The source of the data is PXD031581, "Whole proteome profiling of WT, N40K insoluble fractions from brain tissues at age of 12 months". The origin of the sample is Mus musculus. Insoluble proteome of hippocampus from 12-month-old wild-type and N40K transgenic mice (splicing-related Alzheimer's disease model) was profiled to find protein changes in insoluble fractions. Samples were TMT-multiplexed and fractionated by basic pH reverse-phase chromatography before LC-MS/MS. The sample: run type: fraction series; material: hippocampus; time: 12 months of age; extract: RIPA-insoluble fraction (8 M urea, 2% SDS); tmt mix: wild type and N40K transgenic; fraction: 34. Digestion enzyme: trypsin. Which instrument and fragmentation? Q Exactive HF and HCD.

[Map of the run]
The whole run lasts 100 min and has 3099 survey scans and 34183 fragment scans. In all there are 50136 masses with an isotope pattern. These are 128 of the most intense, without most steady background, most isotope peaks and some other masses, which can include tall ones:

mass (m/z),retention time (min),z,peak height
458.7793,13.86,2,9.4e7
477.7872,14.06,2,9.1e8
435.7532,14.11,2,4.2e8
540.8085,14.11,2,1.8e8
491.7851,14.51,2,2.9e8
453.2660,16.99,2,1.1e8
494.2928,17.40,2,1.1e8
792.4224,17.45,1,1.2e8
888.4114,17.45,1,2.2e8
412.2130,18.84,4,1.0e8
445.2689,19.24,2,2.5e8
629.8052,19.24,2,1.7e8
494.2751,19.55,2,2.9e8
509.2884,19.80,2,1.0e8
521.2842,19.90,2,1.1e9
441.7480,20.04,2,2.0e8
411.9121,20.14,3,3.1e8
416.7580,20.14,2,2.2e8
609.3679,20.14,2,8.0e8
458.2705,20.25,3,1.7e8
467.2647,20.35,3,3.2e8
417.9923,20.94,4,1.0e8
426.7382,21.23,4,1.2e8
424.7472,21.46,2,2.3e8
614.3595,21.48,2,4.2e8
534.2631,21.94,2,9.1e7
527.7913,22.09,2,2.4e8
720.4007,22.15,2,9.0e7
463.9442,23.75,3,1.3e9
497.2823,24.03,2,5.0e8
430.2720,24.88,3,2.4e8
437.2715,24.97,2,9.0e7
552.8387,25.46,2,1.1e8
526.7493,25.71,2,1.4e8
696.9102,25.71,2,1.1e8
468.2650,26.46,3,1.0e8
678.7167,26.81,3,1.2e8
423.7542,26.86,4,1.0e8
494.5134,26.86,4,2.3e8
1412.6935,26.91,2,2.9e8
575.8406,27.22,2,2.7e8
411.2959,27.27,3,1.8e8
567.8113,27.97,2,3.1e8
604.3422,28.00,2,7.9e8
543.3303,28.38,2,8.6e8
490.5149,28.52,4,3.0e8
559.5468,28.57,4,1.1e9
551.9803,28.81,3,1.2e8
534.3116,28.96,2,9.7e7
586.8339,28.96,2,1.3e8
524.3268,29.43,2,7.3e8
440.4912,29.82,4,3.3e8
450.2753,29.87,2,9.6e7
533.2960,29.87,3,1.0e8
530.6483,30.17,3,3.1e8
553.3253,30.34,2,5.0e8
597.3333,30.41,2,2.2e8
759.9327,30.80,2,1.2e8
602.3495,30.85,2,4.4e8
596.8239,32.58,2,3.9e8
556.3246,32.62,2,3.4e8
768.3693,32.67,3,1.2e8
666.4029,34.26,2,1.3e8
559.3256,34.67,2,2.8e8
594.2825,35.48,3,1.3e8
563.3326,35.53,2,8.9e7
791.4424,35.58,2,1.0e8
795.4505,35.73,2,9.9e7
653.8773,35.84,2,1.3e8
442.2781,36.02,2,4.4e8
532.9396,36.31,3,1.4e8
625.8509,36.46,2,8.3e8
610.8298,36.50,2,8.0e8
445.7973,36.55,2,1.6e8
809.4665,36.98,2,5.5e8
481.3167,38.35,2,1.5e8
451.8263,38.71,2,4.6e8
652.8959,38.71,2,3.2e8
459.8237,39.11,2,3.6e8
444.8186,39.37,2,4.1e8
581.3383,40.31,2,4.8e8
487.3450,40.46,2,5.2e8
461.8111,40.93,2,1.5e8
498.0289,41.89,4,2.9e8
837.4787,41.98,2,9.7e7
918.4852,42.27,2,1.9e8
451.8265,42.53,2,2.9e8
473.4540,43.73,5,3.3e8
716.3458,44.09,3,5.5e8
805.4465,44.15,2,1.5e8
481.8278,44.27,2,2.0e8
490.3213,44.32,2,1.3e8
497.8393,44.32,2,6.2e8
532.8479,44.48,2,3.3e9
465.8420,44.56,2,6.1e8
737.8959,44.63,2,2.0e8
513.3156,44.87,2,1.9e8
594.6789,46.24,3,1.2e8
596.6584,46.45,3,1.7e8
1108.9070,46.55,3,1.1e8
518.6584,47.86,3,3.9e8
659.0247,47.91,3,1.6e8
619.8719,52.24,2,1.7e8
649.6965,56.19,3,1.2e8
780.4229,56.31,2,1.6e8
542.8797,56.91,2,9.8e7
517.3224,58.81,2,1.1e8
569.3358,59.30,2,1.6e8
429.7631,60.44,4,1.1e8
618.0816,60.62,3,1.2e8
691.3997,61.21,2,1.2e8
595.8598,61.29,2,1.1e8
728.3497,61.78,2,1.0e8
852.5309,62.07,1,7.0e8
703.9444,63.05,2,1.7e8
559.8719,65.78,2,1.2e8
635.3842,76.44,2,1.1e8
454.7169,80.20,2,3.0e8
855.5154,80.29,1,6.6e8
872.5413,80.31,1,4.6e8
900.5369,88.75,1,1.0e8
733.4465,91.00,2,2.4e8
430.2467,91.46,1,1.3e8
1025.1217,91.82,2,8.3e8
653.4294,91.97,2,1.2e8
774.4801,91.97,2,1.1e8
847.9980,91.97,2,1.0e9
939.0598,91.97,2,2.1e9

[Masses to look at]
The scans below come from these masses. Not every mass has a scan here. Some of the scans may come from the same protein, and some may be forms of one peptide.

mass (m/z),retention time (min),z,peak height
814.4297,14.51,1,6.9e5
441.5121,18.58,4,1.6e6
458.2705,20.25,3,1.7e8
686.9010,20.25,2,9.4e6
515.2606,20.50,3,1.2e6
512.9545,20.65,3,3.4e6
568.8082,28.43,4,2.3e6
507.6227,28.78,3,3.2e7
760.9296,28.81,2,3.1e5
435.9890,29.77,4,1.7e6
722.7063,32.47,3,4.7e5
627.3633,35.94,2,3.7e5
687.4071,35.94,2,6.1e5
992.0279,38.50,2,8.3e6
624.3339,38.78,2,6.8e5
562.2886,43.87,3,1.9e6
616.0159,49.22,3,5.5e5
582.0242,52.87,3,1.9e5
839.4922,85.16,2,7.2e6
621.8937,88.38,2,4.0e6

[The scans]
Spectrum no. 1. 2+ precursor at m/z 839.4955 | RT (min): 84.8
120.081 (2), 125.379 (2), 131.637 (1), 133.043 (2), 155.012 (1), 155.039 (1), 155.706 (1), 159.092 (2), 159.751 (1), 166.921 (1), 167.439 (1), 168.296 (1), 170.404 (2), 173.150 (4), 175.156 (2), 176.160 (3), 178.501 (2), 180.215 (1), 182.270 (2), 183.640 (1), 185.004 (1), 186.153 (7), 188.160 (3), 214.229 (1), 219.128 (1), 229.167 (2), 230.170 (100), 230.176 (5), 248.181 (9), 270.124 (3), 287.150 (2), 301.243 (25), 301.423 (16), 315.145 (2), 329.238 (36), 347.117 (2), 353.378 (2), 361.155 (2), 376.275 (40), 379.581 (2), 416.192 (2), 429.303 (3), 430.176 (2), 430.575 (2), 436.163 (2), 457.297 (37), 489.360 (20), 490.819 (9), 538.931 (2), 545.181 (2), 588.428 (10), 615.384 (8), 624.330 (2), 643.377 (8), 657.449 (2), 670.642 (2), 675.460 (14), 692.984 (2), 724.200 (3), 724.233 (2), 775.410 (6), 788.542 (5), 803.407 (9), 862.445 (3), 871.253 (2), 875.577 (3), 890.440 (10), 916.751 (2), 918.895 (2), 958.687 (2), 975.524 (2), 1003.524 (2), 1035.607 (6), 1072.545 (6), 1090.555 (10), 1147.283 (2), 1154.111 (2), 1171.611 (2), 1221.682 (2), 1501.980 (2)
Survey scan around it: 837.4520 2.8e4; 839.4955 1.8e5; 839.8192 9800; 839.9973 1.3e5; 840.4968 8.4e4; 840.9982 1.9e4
Best hit: (tmt)-VQWC(cam)SLSVIK(tmt)
Posterior probability: 99%
Runners-up: none
Source protein: Unconventional myosin-VI (Myo6, Q64331)
Identified fragments:
  376.275 y1
  489.360 y2
  588.428 y3
  675.460 y4
  788.542 y5
  875.577 y6
  1035.607 y7
  1221.682 y8
  329.238 b1
  457.297 b2
  643.377 b3
  803.407 b4
  890.440 b5
  1003.524 b6
  1090.555 b7
  657.449 y4-H2O
  1072.545 b7-H2O
  1171.611 b8-H2O
  301.243 a1
  429.303 a2
  615.384 a3
  775.410 a4
  862.445 a5
  975.524 a6
  287.150 int QW-CO
  315.145 int QW
  347.117 int WC(cam)
  361.155 int C(cam)SL
  133.043 immonium C(cam)
  159.092 immonium W
  230.170 tag ion

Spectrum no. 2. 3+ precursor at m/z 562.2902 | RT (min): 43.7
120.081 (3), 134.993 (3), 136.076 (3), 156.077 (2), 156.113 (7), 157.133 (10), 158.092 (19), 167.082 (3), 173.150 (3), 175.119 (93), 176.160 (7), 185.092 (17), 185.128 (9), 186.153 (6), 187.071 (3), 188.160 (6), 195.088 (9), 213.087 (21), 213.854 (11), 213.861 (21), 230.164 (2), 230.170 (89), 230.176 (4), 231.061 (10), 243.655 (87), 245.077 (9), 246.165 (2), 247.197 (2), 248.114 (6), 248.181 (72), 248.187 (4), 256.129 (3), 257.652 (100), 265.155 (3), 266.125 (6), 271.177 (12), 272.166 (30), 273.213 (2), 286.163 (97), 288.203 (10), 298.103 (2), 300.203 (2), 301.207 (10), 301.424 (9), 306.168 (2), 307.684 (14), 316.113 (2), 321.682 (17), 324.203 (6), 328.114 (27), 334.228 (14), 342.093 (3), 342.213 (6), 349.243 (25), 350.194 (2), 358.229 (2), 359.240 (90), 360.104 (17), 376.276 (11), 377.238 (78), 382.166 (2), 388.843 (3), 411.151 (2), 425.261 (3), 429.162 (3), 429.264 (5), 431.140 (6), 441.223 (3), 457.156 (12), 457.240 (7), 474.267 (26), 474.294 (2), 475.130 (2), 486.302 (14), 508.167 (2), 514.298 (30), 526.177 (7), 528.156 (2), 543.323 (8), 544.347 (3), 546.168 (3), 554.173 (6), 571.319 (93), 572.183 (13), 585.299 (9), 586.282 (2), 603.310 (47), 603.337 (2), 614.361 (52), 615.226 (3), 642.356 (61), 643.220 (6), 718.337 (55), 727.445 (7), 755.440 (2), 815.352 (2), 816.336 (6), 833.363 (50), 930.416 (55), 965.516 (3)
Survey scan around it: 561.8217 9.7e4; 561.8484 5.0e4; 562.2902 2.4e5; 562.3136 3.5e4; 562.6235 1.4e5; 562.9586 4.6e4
Best hit: (tmt)-FHGALPDDEDALR
Posterior probability: 99%
Runners-up: none
Source protein: Dystonin (Dst, Q91ZU6)
Identified fragments:
  175.119 y1
  288.203 y2
  359.240 y3
  474.267 y4
  603.310 y5
  718.337 y6
  833.363 y7
  930.416 y8
  586.282 y11++
  377.238 b1
  514.298 b2
  257.652 b2++
  571.319 b3
  286.163 b3++
  642.356 b4
  321.682 b4++
  755.440 b5
  158.092 y1-NH3
  271.177 y2-NH3
  342.213 y3-NH3
  457.240 y4-NH3
  585.299 y5-H2O
  815.352 y7-H2O
  816.336 y7-NH3
  349.243 a1
  486.302 a2
  543.323 a3
  614.361 a4
  727.445 a5
  157.133 int AL-CO
  185.092 int PD-CO
  185.128 int AL
  187.071 int DA
  195.088 int HG
  213.087 int PD
  231.061 int DD
  245.077 int DE
  266.125 int HGA
  298.103 int EDA-H2O
  316.113 int EDA
  328.114 int PDD
  342.093 int DDE-H2O
  360.104 int DDE
  431.140 int DEDA
  457.156 int PDDE
  475.130 int DDED
  572.183 int PDDED
  643.220 int PDDEDA
  120.081 immonium F
  230.170 tag ion

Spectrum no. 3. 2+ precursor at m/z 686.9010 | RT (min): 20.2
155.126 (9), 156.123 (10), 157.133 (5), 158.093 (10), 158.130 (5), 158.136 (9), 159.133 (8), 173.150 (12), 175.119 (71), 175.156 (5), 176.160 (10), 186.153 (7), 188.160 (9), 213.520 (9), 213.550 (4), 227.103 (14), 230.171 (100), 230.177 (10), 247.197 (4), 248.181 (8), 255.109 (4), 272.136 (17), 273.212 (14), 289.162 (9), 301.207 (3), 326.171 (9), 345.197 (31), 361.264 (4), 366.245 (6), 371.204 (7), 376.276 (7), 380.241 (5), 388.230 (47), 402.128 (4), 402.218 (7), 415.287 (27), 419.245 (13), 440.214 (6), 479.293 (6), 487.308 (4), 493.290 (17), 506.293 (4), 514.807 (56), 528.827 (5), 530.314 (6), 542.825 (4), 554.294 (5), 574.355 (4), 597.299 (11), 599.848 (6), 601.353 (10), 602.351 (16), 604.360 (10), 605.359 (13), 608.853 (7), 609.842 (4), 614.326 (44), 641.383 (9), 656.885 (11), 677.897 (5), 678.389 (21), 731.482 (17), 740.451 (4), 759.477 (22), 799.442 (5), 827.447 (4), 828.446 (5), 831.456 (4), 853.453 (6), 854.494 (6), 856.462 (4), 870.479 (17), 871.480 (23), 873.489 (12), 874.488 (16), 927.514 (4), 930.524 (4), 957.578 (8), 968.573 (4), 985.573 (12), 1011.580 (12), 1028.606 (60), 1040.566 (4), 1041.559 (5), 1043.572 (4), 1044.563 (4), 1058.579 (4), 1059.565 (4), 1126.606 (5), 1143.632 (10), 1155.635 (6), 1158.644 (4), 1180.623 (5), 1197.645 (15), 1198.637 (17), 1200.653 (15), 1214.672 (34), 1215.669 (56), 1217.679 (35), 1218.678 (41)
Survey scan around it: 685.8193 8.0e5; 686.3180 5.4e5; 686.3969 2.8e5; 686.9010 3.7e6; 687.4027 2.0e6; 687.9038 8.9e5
Best hit: (tmt)-DGK(tmt)PEVNR
Posterior probability: 99%
Runners-up: none
Source protein: Unconventional myosin-VI (Myo6, Q64331)
Identified fragments:
  175.119 y1
  289.162 y2
  388.230 y3
  614.326 y5
  1028.606 y7
  514.807 y7++
  345.197 b1
  402.218 b2
  759.477 b3
  985.573 b5
  493.290 b5++
  542.825 b6++
  599.848 b7++
  158.093 y1-NH3
  272.136 y2-NH3
  371.204 y3-NH3
  597.299 y5-NH3
  1011.580 y7-NH3
  506.293 y7-NH3++
  731.482 a3
  957.578 a5
  677.897 p-H2O++
  678.389 p-NH3++
  326.171 int PEV
  440.214 int PEVN
  641.383 int GK(tmt)PE
  230.171 tag ion

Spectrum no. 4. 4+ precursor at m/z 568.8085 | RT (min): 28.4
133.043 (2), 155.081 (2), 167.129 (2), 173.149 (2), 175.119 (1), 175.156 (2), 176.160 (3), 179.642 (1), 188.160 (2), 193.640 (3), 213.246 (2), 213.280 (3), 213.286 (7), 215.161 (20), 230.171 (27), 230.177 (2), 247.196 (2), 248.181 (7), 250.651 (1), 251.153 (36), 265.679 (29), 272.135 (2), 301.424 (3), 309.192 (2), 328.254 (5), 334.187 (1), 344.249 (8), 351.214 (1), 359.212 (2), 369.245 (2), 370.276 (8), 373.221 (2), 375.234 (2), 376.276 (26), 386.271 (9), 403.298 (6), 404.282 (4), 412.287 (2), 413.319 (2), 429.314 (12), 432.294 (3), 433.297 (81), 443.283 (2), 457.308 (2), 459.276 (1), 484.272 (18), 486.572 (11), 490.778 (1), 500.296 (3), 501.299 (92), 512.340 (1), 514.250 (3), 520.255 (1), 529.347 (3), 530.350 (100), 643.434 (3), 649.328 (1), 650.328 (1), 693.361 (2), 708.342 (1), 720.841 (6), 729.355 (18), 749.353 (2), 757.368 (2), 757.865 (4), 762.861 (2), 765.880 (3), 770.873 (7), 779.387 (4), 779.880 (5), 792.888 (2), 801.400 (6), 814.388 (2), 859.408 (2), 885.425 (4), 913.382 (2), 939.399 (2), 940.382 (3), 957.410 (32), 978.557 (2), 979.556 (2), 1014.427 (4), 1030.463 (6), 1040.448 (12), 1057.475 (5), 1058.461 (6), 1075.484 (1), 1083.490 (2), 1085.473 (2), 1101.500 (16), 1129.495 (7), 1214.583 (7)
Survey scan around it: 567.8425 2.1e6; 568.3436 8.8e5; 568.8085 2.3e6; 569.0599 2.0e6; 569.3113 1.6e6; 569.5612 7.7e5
Best hit: (tmt)-RDPPRETC(cam)TDTALPGK(tmt)
Posterior probability: 99%
Runners-up: none
Source protein: Lamina-associated polypeptide 2, isoforms alpha/zeta (Tmpo, Q61033)
Identified fragments:
  376.276 y1
  433.297 y2
  530.350 y3
  265.679 y3++
  643.434 y4
  386.271 b1
  193.640 b1++
  501.299 b2
  251.153 b2++
  490.778 b6++
  729.355 b10++
  486.572 b10+++
  779.880 b11++
  520.255 b11+++
  512.340 y3-H2O
  484.272 b2-NH3
  720.841 b10-NH3++
  770.873 b11-H2O++
  155.081 int PG
  351.214 int PPR
  133.043 immonium C(cam)
  230.171 tag ion

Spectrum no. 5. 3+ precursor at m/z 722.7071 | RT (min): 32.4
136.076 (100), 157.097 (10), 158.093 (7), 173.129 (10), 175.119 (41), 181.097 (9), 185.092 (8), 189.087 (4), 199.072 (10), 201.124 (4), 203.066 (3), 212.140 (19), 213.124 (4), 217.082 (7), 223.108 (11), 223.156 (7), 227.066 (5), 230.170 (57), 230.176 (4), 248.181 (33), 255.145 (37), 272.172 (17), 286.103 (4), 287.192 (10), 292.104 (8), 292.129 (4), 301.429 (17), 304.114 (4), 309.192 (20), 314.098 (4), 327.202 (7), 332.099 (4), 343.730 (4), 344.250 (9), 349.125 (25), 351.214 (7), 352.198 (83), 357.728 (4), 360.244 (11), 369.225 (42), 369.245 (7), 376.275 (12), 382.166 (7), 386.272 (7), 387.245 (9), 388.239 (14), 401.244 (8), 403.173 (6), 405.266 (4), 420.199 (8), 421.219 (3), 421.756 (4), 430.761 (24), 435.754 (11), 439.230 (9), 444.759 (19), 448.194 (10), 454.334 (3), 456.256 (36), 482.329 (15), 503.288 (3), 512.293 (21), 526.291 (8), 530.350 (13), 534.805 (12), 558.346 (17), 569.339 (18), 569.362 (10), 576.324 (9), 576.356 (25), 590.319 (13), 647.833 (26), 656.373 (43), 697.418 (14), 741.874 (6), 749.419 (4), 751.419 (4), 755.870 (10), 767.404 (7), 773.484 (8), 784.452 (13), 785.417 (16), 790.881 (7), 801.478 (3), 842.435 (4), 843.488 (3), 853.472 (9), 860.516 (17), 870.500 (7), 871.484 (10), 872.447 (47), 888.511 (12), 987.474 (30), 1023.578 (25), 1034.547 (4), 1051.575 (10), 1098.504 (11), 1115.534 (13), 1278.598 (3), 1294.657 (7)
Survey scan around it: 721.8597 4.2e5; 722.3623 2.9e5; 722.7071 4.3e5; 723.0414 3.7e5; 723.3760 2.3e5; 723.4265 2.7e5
Best hit: (tmt)-RLSQSSYQDSESLSPPR
Posterior probability: 99%
Runners-up: none
Source protein: Lamina-associated polypeptide 2, isoforms alpha/zeta (Tmpo, Q61033)
Identified fragments:
  175.119 y1
  272.172 y2
  369.225 y3
  456.256 y4
  569.339 y5
  656.373 y6
  785.417 y7
  872.447 y8
  987.474 y9
  1115.534 y10
  1278.598 y11
  386.272 b1
  357.728 b4++
  801.478 b5
  401.244 b5++
  888.511 b6
  444.759 b6++
  1051.575 b7
  526.291 b7++
  590.319 b8++
  1294.657 b9
  647.833 b9++
  755.870 b11++
  158.093 y1-NH3
  255.145 y2-NH3
  351.214 y3-H2O
  352.198 y3-NH3
  439.230 y4-NH3
  767.404 y7-H2O
  1098.504 y10-NH3
  482.329 b2-NH3
  569.362 b3-NH3
  697.418 b4-NH3
  784.452 b5-NH3
  870.500 b6-H2O
  871.484 b6-NH3
  435.754 b6-H2O++
  1034.547 b7-NH3
  790.881 b12-NH3++
  773.484 a5
  860.516 a6
  1023.578 a7
  157.097 int SP-CO
  173.129 int LS-CO
  185.092 int SP
  189.087 int SE-CO
  199.072 int SE-H2O
  201.124 int LS
  203.066 int DS
  217.082 int SE
  286.103 int SES-H2O
  292.129 int YQ
  304.114 int SES
  136.076 immonium Y
  230.170 tag ion

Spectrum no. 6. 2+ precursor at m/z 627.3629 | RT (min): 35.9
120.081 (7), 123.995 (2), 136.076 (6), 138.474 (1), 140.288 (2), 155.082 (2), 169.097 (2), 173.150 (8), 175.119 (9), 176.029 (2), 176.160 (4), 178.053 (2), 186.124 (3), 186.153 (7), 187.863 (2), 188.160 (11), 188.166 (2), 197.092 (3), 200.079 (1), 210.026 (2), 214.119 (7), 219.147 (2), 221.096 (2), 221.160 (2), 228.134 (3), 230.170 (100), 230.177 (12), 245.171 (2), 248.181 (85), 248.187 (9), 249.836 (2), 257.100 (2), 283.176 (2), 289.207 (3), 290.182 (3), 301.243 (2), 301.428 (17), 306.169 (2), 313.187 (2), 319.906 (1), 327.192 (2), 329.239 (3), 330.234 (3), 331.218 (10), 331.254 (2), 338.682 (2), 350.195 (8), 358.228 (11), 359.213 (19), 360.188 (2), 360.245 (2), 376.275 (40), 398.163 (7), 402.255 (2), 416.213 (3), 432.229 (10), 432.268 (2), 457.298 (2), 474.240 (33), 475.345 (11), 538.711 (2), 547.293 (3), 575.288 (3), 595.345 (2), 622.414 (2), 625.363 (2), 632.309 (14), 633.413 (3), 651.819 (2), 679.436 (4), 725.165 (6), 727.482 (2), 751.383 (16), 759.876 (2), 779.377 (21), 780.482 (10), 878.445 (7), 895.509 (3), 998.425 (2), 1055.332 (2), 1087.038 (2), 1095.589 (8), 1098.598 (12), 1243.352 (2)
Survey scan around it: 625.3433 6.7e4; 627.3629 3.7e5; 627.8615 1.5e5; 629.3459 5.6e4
Best hit: (tmt)-EDTGFVK(tmt)
Posterior probability: 99%
Runners-up: none
Source protein: EF-hand calcium-binding domain-containing protein 6 (Efcab6, Q6P1E8)
Identified fragments:
  376.275 y1
  475.345 y2
  622.414 y3
  679.436 y4
  780.482 y5
  895.509 y6
  359.213 b1
  474.240 b2
  575.288 b3
  632.309 b4
  779.377 b5
  878.445 b6
  331.218 a1
  547.293 a3
  751.383 a5
  120.081 immonium F
  230.170 tag ion

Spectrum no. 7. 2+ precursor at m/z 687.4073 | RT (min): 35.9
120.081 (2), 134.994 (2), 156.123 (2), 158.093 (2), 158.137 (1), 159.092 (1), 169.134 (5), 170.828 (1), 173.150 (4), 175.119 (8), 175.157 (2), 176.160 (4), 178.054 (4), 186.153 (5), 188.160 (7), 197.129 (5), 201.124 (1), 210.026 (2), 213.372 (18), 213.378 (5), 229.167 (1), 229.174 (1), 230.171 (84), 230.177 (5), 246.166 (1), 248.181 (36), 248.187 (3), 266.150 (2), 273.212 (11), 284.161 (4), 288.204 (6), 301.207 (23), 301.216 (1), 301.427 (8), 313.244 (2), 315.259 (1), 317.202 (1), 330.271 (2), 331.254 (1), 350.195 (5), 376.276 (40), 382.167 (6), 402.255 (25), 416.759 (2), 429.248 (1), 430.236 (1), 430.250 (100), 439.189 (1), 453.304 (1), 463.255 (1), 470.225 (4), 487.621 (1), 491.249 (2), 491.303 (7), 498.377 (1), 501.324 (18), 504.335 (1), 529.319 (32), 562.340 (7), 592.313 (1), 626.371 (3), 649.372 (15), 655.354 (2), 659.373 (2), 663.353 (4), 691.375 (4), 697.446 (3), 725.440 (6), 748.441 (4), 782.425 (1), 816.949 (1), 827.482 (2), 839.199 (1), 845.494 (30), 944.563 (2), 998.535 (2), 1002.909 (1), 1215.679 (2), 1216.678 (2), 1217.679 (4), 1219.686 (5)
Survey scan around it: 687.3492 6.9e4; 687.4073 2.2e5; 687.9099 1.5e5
Best hit: (tmt)-AEVPVSADK(tmt)
Posterior probability: 99%
Runners-up: none
Source protein: Protein angel homolog 2 (Angel2, Q8K1C0)
Identified fragments:
  376.276 y1
  491.303 y2
  562.340 y3
  649.372 y4
  748.441 y5
  845.494 y6
  944.563 y7
  301.207 b1
  430.250 b2
  529.319 b3
  626.371 b4
  725.440 b5
  998.535 b8
  827.482 y6-H2O
  273.212 a1
  402.255 a2
  501.324 a3
  697.446 a5
  169.134 int VP-CO
  197.129 int VP
  266.150 int PVS-H2O
  284.161 int PVS
  470.225 int PVSAD
  230.171 tag ion

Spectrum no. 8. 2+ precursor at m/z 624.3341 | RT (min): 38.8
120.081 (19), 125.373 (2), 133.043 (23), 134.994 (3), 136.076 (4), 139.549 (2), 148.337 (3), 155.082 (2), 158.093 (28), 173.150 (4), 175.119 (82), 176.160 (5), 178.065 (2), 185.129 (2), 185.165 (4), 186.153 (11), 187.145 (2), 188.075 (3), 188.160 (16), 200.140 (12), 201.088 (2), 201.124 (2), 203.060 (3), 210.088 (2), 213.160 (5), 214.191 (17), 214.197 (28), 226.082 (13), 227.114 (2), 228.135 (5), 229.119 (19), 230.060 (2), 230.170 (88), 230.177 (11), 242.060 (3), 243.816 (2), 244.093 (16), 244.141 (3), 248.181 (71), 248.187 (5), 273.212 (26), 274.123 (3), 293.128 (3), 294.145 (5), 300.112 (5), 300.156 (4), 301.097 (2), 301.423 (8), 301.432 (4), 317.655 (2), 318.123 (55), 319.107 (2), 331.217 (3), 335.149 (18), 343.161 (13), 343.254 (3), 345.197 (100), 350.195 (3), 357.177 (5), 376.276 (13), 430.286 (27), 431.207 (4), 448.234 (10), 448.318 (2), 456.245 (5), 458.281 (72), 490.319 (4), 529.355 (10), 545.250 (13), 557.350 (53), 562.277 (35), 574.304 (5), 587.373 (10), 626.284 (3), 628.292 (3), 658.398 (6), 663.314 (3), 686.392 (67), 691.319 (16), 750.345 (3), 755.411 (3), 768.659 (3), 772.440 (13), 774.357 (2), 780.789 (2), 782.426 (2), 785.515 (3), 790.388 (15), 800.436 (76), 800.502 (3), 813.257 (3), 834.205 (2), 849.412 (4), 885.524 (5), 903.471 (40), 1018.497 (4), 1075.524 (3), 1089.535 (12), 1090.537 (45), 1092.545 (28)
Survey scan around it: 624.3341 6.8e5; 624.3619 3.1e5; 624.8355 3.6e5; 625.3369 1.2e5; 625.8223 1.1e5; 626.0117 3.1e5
Best hit: (tmt)-DIVENIC(cam)R
Posterior probability: 99%
Runners-up: none
Source protein: Lamina-associated polypeptide 2, isoforms alpha/zeta (Tmpo, Q61033)
Identified fragments:
  175.119 y1
  335.149 y2
  448.234 y3
  562.277 y4
  691.319 y5
  790.388 y6
  903.471 y7
  345.197 b1
  458.281 b2
  557.350 b3
  686.392 b4
  800.436 b5
  158.093 y1-NH3
  318.123 y2-NH3
  431.207 y3-NH3
  545.250 y4-NH3
  782.426 b5-H2O
  430.286 a2
  529.355 a3
  658.398 a4
  772.440 a5
  185.165 int IV-CO
  200.140 int NI-CO
  201.124 int VE-CO
  213.160 int IV
  226.082 int EN-H2O
  228.135 int NI
  229.119 int VE
  244.093 int EN
  274.123 int IC(cam)
  343.161 int VEN
  357.177 int ENI
  456.245 int IVEN
  133.043 immonium C(cam)
  230.170 tag ion

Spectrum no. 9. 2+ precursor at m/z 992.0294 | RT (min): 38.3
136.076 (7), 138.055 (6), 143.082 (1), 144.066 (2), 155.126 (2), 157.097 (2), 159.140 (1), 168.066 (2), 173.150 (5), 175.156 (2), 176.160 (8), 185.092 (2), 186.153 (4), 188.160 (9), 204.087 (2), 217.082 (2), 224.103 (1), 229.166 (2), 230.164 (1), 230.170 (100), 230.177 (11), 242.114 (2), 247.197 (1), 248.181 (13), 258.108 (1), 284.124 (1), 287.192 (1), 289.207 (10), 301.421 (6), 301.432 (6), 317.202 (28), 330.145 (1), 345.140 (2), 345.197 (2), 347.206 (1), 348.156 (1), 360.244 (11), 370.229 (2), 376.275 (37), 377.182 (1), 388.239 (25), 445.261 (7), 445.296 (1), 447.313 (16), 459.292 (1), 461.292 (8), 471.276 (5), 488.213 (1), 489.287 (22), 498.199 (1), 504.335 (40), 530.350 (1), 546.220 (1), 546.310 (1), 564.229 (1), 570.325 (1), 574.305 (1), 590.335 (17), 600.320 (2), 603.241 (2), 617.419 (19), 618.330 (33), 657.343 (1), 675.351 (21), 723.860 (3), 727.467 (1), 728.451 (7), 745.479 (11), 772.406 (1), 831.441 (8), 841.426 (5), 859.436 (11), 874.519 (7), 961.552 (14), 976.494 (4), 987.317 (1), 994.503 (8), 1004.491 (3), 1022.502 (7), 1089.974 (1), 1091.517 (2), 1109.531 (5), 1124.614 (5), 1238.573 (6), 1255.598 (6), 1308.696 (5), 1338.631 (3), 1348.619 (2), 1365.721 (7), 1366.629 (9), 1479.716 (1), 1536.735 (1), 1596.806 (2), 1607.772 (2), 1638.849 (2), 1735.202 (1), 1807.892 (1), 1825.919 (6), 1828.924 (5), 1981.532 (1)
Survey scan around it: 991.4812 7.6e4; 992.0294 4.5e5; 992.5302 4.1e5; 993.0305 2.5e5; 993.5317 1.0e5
Best hit: (tmt)-SATEGPSYSEQLGAK(tmt)
Posterior probability: 99%
Runners-up: none
Source protein: Cyclin-dependent kinase-like 5 (Cdkl5, A0A0G2JGW6)
Identified fragments:
  376.275 y1
  447.313 y2
  504.335 y3
  617.419 y4
  745.479 y5
  874.519 y6
  961.552 y7
  1124.614 y8
  1308.696 y10
  1365.721 y11
  317.202 b1
  388.239 b2
  489.287 b3
  618.330 b4
  675.351 b5
  772.406 b6
  859.436 b7
  1022.502 b8
  1109.531 b9
  1238.573 b10
  1366.629 b11
  1479.716 b12
  1536.735 b13
  1607.772 b14
  728.451 y5-NH3
  370.229 b2-H2O
  471.276 b3-H2O
  600.320 b4-H2O
  657.343 b5-H2O
  841.426 b7-H2O
  1004.491 b8-H2O
  1091.517 b9-H2O
  1348.619 b11-H2O
  289.207 a1
  360.244 a2
  461.292 a3
  590.335 a4
  831.441 a7
  994.503 a8
  1338.631 a11
  157.097 int PS-CO
  185.092 int PS
  217.082 int SE
  224.103 int GPS-H2O
  242.114 int GPS
  258.108 int EQ
  284.124 int EGP
  330.145 int PSY-H2O
  345.140 int SEQ
  348.156 int PSY
  564.229 int PSYSE
  136.076 immonium Y
  230.170 tag ion

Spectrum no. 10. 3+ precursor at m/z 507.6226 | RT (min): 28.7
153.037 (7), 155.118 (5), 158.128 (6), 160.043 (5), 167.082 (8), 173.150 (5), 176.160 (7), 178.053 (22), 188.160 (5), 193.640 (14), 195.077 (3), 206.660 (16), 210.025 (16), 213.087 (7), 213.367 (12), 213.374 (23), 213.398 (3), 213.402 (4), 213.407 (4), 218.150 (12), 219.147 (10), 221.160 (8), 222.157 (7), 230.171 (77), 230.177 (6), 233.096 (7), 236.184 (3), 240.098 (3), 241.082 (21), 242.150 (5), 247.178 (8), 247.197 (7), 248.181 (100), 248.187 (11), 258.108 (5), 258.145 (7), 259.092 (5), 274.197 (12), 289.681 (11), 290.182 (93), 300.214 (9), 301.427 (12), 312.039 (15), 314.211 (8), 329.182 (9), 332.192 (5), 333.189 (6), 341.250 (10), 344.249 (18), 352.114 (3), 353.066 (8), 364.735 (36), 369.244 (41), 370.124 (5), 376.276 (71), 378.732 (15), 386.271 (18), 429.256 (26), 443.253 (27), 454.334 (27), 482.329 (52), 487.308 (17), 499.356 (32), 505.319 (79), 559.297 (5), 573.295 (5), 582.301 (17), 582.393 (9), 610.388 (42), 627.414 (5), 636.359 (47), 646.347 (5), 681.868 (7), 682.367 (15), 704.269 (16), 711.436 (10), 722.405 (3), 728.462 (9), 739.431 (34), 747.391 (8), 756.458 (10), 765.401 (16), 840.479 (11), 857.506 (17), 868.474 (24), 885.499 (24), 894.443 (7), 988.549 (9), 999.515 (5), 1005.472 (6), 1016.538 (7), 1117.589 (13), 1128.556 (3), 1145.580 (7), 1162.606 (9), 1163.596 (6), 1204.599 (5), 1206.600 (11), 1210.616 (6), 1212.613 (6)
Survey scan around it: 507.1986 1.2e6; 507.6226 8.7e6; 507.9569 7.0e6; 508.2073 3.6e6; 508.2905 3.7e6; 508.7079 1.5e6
Best hit: (tmt)-RIQEEMEK(tmt)
Posterior probability: 99%
Runners-up: none
Source protein: Unconventional myosin-VI (Myo6, Q64331)
Identified fragments:
  376.276 y1
  505.319 y2
  636.359 y3
  765.401 y4
  894.443 y5
  386.271 b1
  193.640 b1++
  499.356 b2
  627.414 b3
  314.211 b3++
  756.458 b4
  378.732 b4++
  885.499 b5
  443.253 b5++
  1016.538 b6
  1145.580 b7
  573.295 b7++
  487.308 y2-H2O
  747.391 y4-H2O
  1005.472 y6-NH3
  559.297 y7-H2O++
  482.329 b2-NH3
  610.388 b3-NH3
  739.431 b4-NH3
  868.474 b5-NH3
  999.515 b6-NH3
  1128.556 b7-NH3
  728.462 a4
  857.506 a5
  988.549 a6
  1117.589 a7
  230.171 tag ion

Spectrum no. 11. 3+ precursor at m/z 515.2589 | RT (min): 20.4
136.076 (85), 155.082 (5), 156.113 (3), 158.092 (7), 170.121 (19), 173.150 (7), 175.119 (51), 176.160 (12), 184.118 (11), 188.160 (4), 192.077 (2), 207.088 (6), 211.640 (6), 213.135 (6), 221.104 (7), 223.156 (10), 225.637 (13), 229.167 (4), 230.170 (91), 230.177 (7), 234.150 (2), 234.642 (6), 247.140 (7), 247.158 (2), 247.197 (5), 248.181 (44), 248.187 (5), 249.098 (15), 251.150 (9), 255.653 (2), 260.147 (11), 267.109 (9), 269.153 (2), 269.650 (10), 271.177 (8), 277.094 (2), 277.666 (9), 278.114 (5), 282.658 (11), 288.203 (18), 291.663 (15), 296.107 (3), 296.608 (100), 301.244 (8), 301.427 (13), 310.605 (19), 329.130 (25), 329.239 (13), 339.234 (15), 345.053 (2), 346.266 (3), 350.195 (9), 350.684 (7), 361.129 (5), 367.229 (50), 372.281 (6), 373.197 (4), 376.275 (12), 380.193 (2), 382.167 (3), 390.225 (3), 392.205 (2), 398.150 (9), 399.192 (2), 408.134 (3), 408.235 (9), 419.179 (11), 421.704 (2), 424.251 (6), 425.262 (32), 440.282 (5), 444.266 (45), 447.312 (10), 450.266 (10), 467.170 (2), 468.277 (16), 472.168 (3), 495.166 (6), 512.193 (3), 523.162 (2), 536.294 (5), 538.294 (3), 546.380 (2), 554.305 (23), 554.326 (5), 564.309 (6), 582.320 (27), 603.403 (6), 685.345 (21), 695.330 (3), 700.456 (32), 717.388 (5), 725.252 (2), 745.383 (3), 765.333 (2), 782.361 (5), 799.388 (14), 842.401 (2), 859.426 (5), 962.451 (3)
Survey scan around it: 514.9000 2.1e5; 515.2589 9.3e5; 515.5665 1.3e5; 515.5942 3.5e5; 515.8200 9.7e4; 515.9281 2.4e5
Best hit: (tmt)-HTNYNMEHIR
Posterior probability: 99%
Runners-up: none
Source protein: Alpha-actinin-1 (Actn1, Q7TPR4)
Identified fragments:
  175.119 y1
  288.203 y2
  425.262 y3
  213.135 y3++
  554.305 y4
  685.345 y5
  799.388 y6
  962.451 y7
  367.229 b1
  184.118 b1++
  468.277 b2
  234.642 b2++
  582.320 b3
  291.663 b3++
  745.383 b4
  373.197 b4++
  859.426 b5
  158.092 y1-NH3
  271.177 y2-NH3
  408.235 y3-NH3
  536.294 y4-H2O
  782.361 y6-NH3
  450.266 b2-H2O
  225.637 b2-H2O++
  564.309 b3-H2O
  282.658 b3-H2O++
  842.401 b5-NH3
  421.704 b5-NH3++
  339.234 a1
  440.282 a2
  554.326 a3
  717.388 a4
  223.156 int HI-CO
  249.098 int EH-H2O
  251.150 int HI
  267.109 int EH
  278.114 int NY
  380.193 int EHI
  398.150 int MEH
  512.193 int NMEH
  136.076 immonium Y
  230.170 tag ion

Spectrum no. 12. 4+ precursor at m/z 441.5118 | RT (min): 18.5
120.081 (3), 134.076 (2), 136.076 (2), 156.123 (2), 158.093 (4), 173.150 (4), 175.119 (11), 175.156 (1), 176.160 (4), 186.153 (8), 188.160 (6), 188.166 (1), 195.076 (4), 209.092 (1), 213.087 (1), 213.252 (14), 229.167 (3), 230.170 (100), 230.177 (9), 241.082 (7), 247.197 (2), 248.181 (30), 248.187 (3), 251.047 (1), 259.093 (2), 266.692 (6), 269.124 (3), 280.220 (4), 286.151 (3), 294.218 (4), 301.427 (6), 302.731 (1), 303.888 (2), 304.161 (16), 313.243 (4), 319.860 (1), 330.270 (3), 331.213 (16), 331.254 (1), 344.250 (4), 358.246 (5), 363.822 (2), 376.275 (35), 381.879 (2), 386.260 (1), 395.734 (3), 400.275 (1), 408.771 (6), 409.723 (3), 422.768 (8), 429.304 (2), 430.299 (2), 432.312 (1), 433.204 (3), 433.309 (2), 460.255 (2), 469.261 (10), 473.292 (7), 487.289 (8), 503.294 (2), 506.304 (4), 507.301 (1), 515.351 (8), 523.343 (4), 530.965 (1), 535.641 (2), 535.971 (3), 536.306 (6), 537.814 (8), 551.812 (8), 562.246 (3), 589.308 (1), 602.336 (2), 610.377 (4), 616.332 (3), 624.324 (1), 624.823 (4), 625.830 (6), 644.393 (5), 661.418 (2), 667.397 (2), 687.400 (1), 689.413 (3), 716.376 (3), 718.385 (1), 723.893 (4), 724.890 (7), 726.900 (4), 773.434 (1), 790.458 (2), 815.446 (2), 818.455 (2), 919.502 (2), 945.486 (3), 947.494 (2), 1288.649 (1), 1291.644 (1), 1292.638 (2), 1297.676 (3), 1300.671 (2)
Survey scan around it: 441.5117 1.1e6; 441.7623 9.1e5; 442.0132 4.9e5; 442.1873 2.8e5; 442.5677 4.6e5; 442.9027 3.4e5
Best hit: (tmt)-K(tmt)QEEEERK(tmt)
Posterior probability: 99%
Runners-up: none
Source protein: Unconventional myosin-VI (Myo6, Q64331) (or a close relative)
Identified fragments:
  376.275 y1
  266.692 y2++
  661.418 y3
  331.213 y3++
  790.458 y4
  395.734 y4++
  919.502 y5
  460.255 y5++
  294.218 b1++
  358.246 b2++
  422.768 b3++
  487.289 b4++
  551.812 b5++
  616.332 b6++
  515.351 y2-NH3
  644.393 y3-NH3
  773.434 y4-NH3
  230.170 tag ion

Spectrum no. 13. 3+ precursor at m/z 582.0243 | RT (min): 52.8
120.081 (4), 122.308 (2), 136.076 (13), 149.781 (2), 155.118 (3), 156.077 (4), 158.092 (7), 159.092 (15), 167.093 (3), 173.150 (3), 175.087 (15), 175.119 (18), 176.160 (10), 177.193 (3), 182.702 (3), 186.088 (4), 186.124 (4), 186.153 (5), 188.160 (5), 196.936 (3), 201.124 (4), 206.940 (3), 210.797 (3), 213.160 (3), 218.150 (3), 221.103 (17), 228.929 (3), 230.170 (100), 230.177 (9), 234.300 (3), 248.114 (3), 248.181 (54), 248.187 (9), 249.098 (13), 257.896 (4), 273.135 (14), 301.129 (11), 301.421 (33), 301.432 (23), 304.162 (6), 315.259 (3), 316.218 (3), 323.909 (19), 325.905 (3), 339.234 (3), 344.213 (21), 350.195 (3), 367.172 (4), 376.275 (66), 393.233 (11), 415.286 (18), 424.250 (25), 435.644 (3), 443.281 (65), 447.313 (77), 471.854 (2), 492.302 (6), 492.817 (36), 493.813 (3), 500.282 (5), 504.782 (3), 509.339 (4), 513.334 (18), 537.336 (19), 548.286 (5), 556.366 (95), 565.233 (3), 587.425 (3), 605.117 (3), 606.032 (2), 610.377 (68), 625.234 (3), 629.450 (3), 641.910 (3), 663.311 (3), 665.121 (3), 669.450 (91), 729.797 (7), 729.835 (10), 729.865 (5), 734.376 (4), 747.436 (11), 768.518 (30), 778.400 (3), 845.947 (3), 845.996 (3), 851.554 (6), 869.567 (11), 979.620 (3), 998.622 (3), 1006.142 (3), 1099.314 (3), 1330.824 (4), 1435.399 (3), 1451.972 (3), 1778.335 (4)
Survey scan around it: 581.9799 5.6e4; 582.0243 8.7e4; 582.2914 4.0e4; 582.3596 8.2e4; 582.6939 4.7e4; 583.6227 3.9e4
Best hit: (tmt)-NVLLVTQHYAK(tmt)
Posterior probability: 99%
Runners-up: none
Source protein: Tyrosine-protein kinase SYK (Syk, P48025)
Identified fragments:
  376.275 y1
  447.313 y2
  610.377 y3
  747.436 y4
  344.213 b1
  443.281 b2
  556.366 b3
  669.450 b4
  768.518 b5
  869.567 b6
  851.554 b6-H2O
  979.620 b7-H2O
  316.218 a1
  415.286 a2
  201.124 int VT
  213.160 int VL
  273.135 int HY-CO
  301.129 int HY
  367.172 int TQH
  136.076 immonium Y
  230.170 tag ion

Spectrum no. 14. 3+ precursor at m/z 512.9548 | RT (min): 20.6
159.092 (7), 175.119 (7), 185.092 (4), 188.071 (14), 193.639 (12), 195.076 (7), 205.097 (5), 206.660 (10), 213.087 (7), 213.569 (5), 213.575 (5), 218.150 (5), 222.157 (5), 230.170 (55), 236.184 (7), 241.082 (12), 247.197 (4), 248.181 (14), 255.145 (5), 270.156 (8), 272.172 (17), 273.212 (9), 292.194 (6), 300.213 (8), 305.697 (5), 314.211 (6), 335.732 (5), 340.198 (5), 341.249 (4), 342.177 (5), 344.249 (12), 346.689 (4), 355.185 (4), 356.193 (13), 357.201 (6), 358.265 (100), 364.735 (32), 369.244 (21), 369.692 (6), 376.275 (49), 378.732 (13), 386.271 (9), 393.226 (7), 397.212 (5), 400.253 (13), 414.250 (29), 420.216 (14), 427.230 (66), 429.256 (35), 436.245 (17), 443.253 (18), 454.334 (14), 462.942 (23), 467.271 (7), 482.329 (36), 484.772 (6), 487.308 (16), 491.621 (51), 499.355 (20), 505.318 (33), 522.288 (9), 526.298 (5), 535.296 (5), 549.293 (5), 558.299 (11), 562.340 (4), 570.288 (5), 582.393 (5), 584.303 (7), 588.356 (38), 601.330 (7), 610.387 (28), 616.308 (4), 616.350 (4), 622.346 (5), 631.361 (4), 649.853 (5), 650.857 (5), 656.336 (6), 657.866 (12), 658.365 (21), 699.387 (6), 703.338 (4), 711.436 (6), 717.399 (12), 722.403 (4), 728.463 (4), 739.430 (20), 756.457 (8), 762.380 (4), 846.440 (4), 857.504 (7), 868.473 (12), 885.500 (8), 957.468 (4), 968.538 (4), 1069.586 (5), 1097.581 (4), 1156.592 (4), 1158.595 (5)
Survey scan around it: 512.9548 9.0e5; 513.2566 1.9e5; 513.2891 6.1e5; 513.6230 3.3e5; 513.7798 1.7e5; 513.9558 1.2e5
Compared with scan 10, this peptide measures about 16.00 Da heavier. Shared peaks include that scan's b2, b3++, b4, b4++, b5, b5++, y1 and y2.
Best hit: (tmt)-RIQEEM(ox)EK(tmt)
Posterior probability: 99%
Runners-up: none
Source protein: Unconventional myosin-VI (Myo6, Q64331)
Identified fragments:
  376.275 y1
  505.318 y2
  386.271 b1
  193.639 b1++
  499.355 b2
  314.211 b3++
  756.457 b4
  378.732 b4++
  885.500 b5
  443.253 b5++
  358.265 y1-H2O
  487.308 y2-H2O
  588.356 y3-CH4SO
  717.399 y4-CH4SO
  846.440 y5-CH4SO
  482.329 b2-NH3
  610.387 b3-NH3
  305.697 b3-NH3++
  739.430 b4-NH3
  868.473 b5-NH3
  968.538 b6-CH4SO
  1097.581 b7-CH4SO
  728.463 a4
  857.504 a5
  491.621 p-CH4SO+++
  230.170 tag ion

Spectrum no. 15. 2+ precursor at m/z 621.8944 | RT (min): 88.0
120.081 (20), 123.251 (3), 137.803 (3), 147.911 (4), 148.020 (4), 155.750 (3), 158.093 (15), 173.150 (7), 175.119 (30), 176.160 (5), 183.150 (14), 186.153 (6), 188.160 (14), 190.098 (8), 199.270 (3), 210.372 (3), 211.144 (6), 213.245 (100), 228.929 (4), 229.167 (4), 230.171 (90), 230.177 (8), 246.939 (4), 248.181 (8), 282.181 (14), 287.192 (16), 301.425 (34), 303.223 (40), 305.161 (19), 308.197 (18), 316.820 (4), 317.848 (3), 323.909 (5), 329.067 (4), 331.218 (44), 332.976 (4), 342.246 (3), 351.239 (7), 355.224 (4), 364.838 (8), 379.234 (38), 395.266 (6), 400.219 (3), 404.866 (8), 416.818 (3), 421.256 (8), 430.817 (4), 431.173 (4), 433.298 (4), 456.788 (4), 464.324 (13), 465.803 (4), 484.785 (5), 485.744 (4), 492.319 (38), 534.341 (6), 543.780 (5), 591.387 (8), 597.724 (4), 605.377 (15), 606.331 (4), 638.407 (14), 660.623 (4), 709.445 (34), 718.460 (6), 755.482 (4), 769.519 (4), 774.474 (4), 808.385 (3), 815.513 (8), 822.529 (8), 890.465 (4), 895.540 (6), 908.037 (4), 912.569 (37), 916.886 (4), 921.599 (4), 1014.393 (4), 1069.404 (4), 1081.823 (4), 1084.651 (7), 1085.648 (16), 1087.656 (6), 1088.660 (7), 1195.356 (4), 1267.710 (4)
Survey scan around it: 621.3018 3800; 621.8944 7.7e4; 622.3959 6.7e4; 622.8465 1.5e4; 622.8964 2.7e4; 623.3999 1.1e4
Best hit: (tmt)-TPPLALVFR
Posterior probability: 99%
Runners-up: none
Source protein: Guanine deaminase (Gda, Q9R111)
Identified fragments:
  175.119 y1
  421.256 y3
  534.341 y4
  605.377 y5
  718.460 y6
  815.513 y7
  912.569 y8
  456.788 y8++
  331.218 b1
  638.407 b4
  709.445 b5
  822.529 b6
  921.599 b7
  158.093 y1-NH3
  305.161 y2-NH3
  895.540 y8-NH3
  303.223 a1
  282.181 int PLA
  308.197 int PPL
  379.234 int PPLA
  395.266 int PLAL
  492.319 int PPLAL
  591.387 int PPLALV
  120.081 immonium F
  230.171 tag ion

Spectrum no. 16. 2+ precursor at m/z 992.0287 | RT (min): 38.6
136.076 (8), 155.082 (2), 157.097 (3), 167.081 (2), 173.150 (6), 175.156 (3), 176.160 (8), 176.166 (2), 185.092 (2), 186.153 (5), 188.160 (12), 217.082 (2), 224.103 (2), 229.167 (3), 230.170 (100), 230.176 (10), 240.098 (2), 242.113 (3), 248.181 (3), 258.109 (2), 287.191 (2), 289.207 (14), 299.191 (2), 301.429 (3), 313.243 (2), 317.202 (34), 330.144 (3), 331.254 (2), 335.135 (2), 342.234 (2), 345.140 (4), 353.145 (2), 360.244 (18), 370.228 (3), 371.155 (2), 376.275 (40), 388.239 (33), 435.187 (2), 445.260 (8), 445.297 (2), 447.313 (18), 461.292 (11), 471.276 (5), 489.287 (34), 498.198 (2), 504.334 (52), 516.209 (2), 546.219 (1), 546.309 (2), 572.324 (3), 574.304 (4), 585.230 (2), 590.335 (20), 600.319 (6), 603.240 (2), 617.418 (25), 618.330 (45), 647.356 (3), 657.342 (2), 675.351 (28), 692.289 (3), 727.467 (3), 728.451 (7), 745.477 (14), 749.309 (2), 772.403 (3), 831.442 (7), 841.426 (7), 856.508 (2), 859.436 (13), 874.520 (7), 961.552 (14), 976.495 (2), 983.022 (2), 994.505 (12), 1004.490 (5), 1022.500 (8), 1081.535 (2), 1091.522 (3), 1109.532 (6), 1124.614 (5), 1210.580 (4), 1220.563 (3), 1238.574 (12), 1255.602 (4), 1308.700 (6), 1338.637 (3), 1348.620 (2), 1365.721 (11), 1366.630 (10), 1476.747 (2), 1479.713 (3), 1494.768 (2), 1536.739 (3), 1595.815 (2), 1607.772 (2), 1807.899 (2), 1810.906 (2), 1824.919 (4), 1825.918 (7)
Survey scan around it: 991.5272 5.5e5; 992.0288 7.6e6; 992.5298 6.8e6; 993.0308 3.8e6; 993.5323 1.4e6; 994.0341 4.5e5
Same precursor as scan 9 and at about the same time. Recurring here: that scan's y3, y4, y5, y6, y7, y8, y10 and y11.
Best hit: (tmt)-SATEGPSYSEQLGAK(tmt)
Posterior probability: 99%
Runners-up: none
Source protein: Cyclin-dependent kinase-like 5 (Cdkl5, A0A0G2JGW6)
Identified fragments:
  376.275 y1
  447.313 y2
  504.334 y3
  617.418 y4
  745.477 y5
  874.520 y6
  961.552 y7
  1124.614 y8
  1308.700 y10
  1365.721 y11
  1494.768 y12
  1595.815 y13
  317.202 b1
  388.239 b2
  489.287 b3
  618.330 b4
  675.351 b5
  772.403 b6
  859.436 b7
  1022.500 b8
  1109.532 b9
  1238.574 b10
  1366.630 b11
  1479.713 b12
  1536.739 b13
  1607.772 b14
  728.451 y5-NH3
  856.508 y6-H2O
  1476.747 y12-H2O
  370.228 b2-H2O
  471.276 b3-H2O
  600.319 b4-H2O
  657.342 b5-H2O
  841.426 b7-H2O
  1004.490 b8-H2O
  1091.522 b9-H2O
  1220.563 b10-H2O
  1348.620 b11-H2O
  289.207 a1
  360.244 a2
  461.292 a3
  590.335 a4
  647.356 a5
  831.442 a7
  994.505 a8
  1081.535 a9
  1210.580 a10
  1338.637 a11
  983.022 p-H2O++
  155.082 int GP
  157.097 int PS-CO
  167.081 int PS-H2O
  185.092 int PS
  217.082 int SE
  224.103 int GPS-H2O
  240.098 int EQ-H2O
  242.113 int GPS
  258.109 int EQ
  345.140 int SEQ
  371.155 int EGPS
  435.187 int PSYS
  692.289 int PSYSEQ
  136.076 immonium Y
  230.170 tag ion

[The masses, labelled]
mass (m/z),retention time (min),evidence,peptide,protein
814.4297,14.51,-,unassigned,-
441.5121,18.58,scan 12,(tmt)-K(tmt)QEEEERK(tmt),Myo6 (or a close relative)
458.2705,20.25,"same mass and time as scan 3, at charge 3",(tmt)-DGK(tmt)PEVNR,Myo6
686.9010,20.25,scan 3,(tmt)-DGK(tmt)PEVNR,Myo6
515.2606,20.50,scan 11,(tmt)-HTNYNMEHIR,Actn1
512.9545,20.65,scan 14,(tmt)-RIQEEM(ox)EK(tmt),Myo6
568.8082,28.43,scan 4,(tmt)-RDPPRETC(cam)TDTALPGK(tmt),Tmpo
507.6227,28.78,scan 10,(tmt)-RIQEEMEK(tmt),Myo6
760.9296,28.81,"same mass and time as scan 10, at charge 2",(tmt)-RIQEEMEK(tmt),Myo6
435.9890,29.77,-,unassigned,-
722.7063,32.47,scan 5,(tmt)-RLSQSSYQDSESLSPPR,Tmpo
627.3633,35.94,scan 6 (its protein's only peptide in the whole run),(tmt)-EDTGFVK(tmt),Efcab6 (rests on one peptide)
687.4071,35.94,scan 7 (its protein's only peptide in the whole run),(tmt)-AEVPVSADK(tmt),Angel2 (rests on one peptide)
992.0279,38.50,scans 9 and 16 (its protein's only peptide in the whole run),(tmt)-SATEGPSYSEQLGAK(tmt),Cdkl5 (rests on one peptide)
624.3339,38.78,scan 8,(tmt)-DIVENIC(cam)R,Tmpo
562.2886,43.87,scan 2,(tmt)-FHGALPDDEDALR,Dst
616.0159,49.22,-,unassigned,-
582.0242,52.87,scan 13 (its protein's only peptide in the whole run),(tmt)-NVLLVTQHYAK(tmt),Syk (rests on one peptide)
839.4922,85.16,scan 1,(tmt)-VQWC(cam)SLSVIK(tmt),Myo6
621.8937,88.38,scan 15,(tmt)-TPPLALVFR,Gda

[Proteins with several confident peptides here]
- Scans 1, 3, 10, 12 and 14: 4 peptides of Unconventional myosin-VI (Myo6, Q64331). These scans cover residues 796-805, 862-869, 928-935 and 965-972 of its 1262 residues. 1 of the peptides could also come from a close relative.
- Scans 4, 5 and 8: 3 peptides of Lamina-associated polypeptide 2, isoforms alpha/zeta (Tmpo, Q61033). These scans cover residues 247-262, 322-329 and 409-425 of its 693 residues.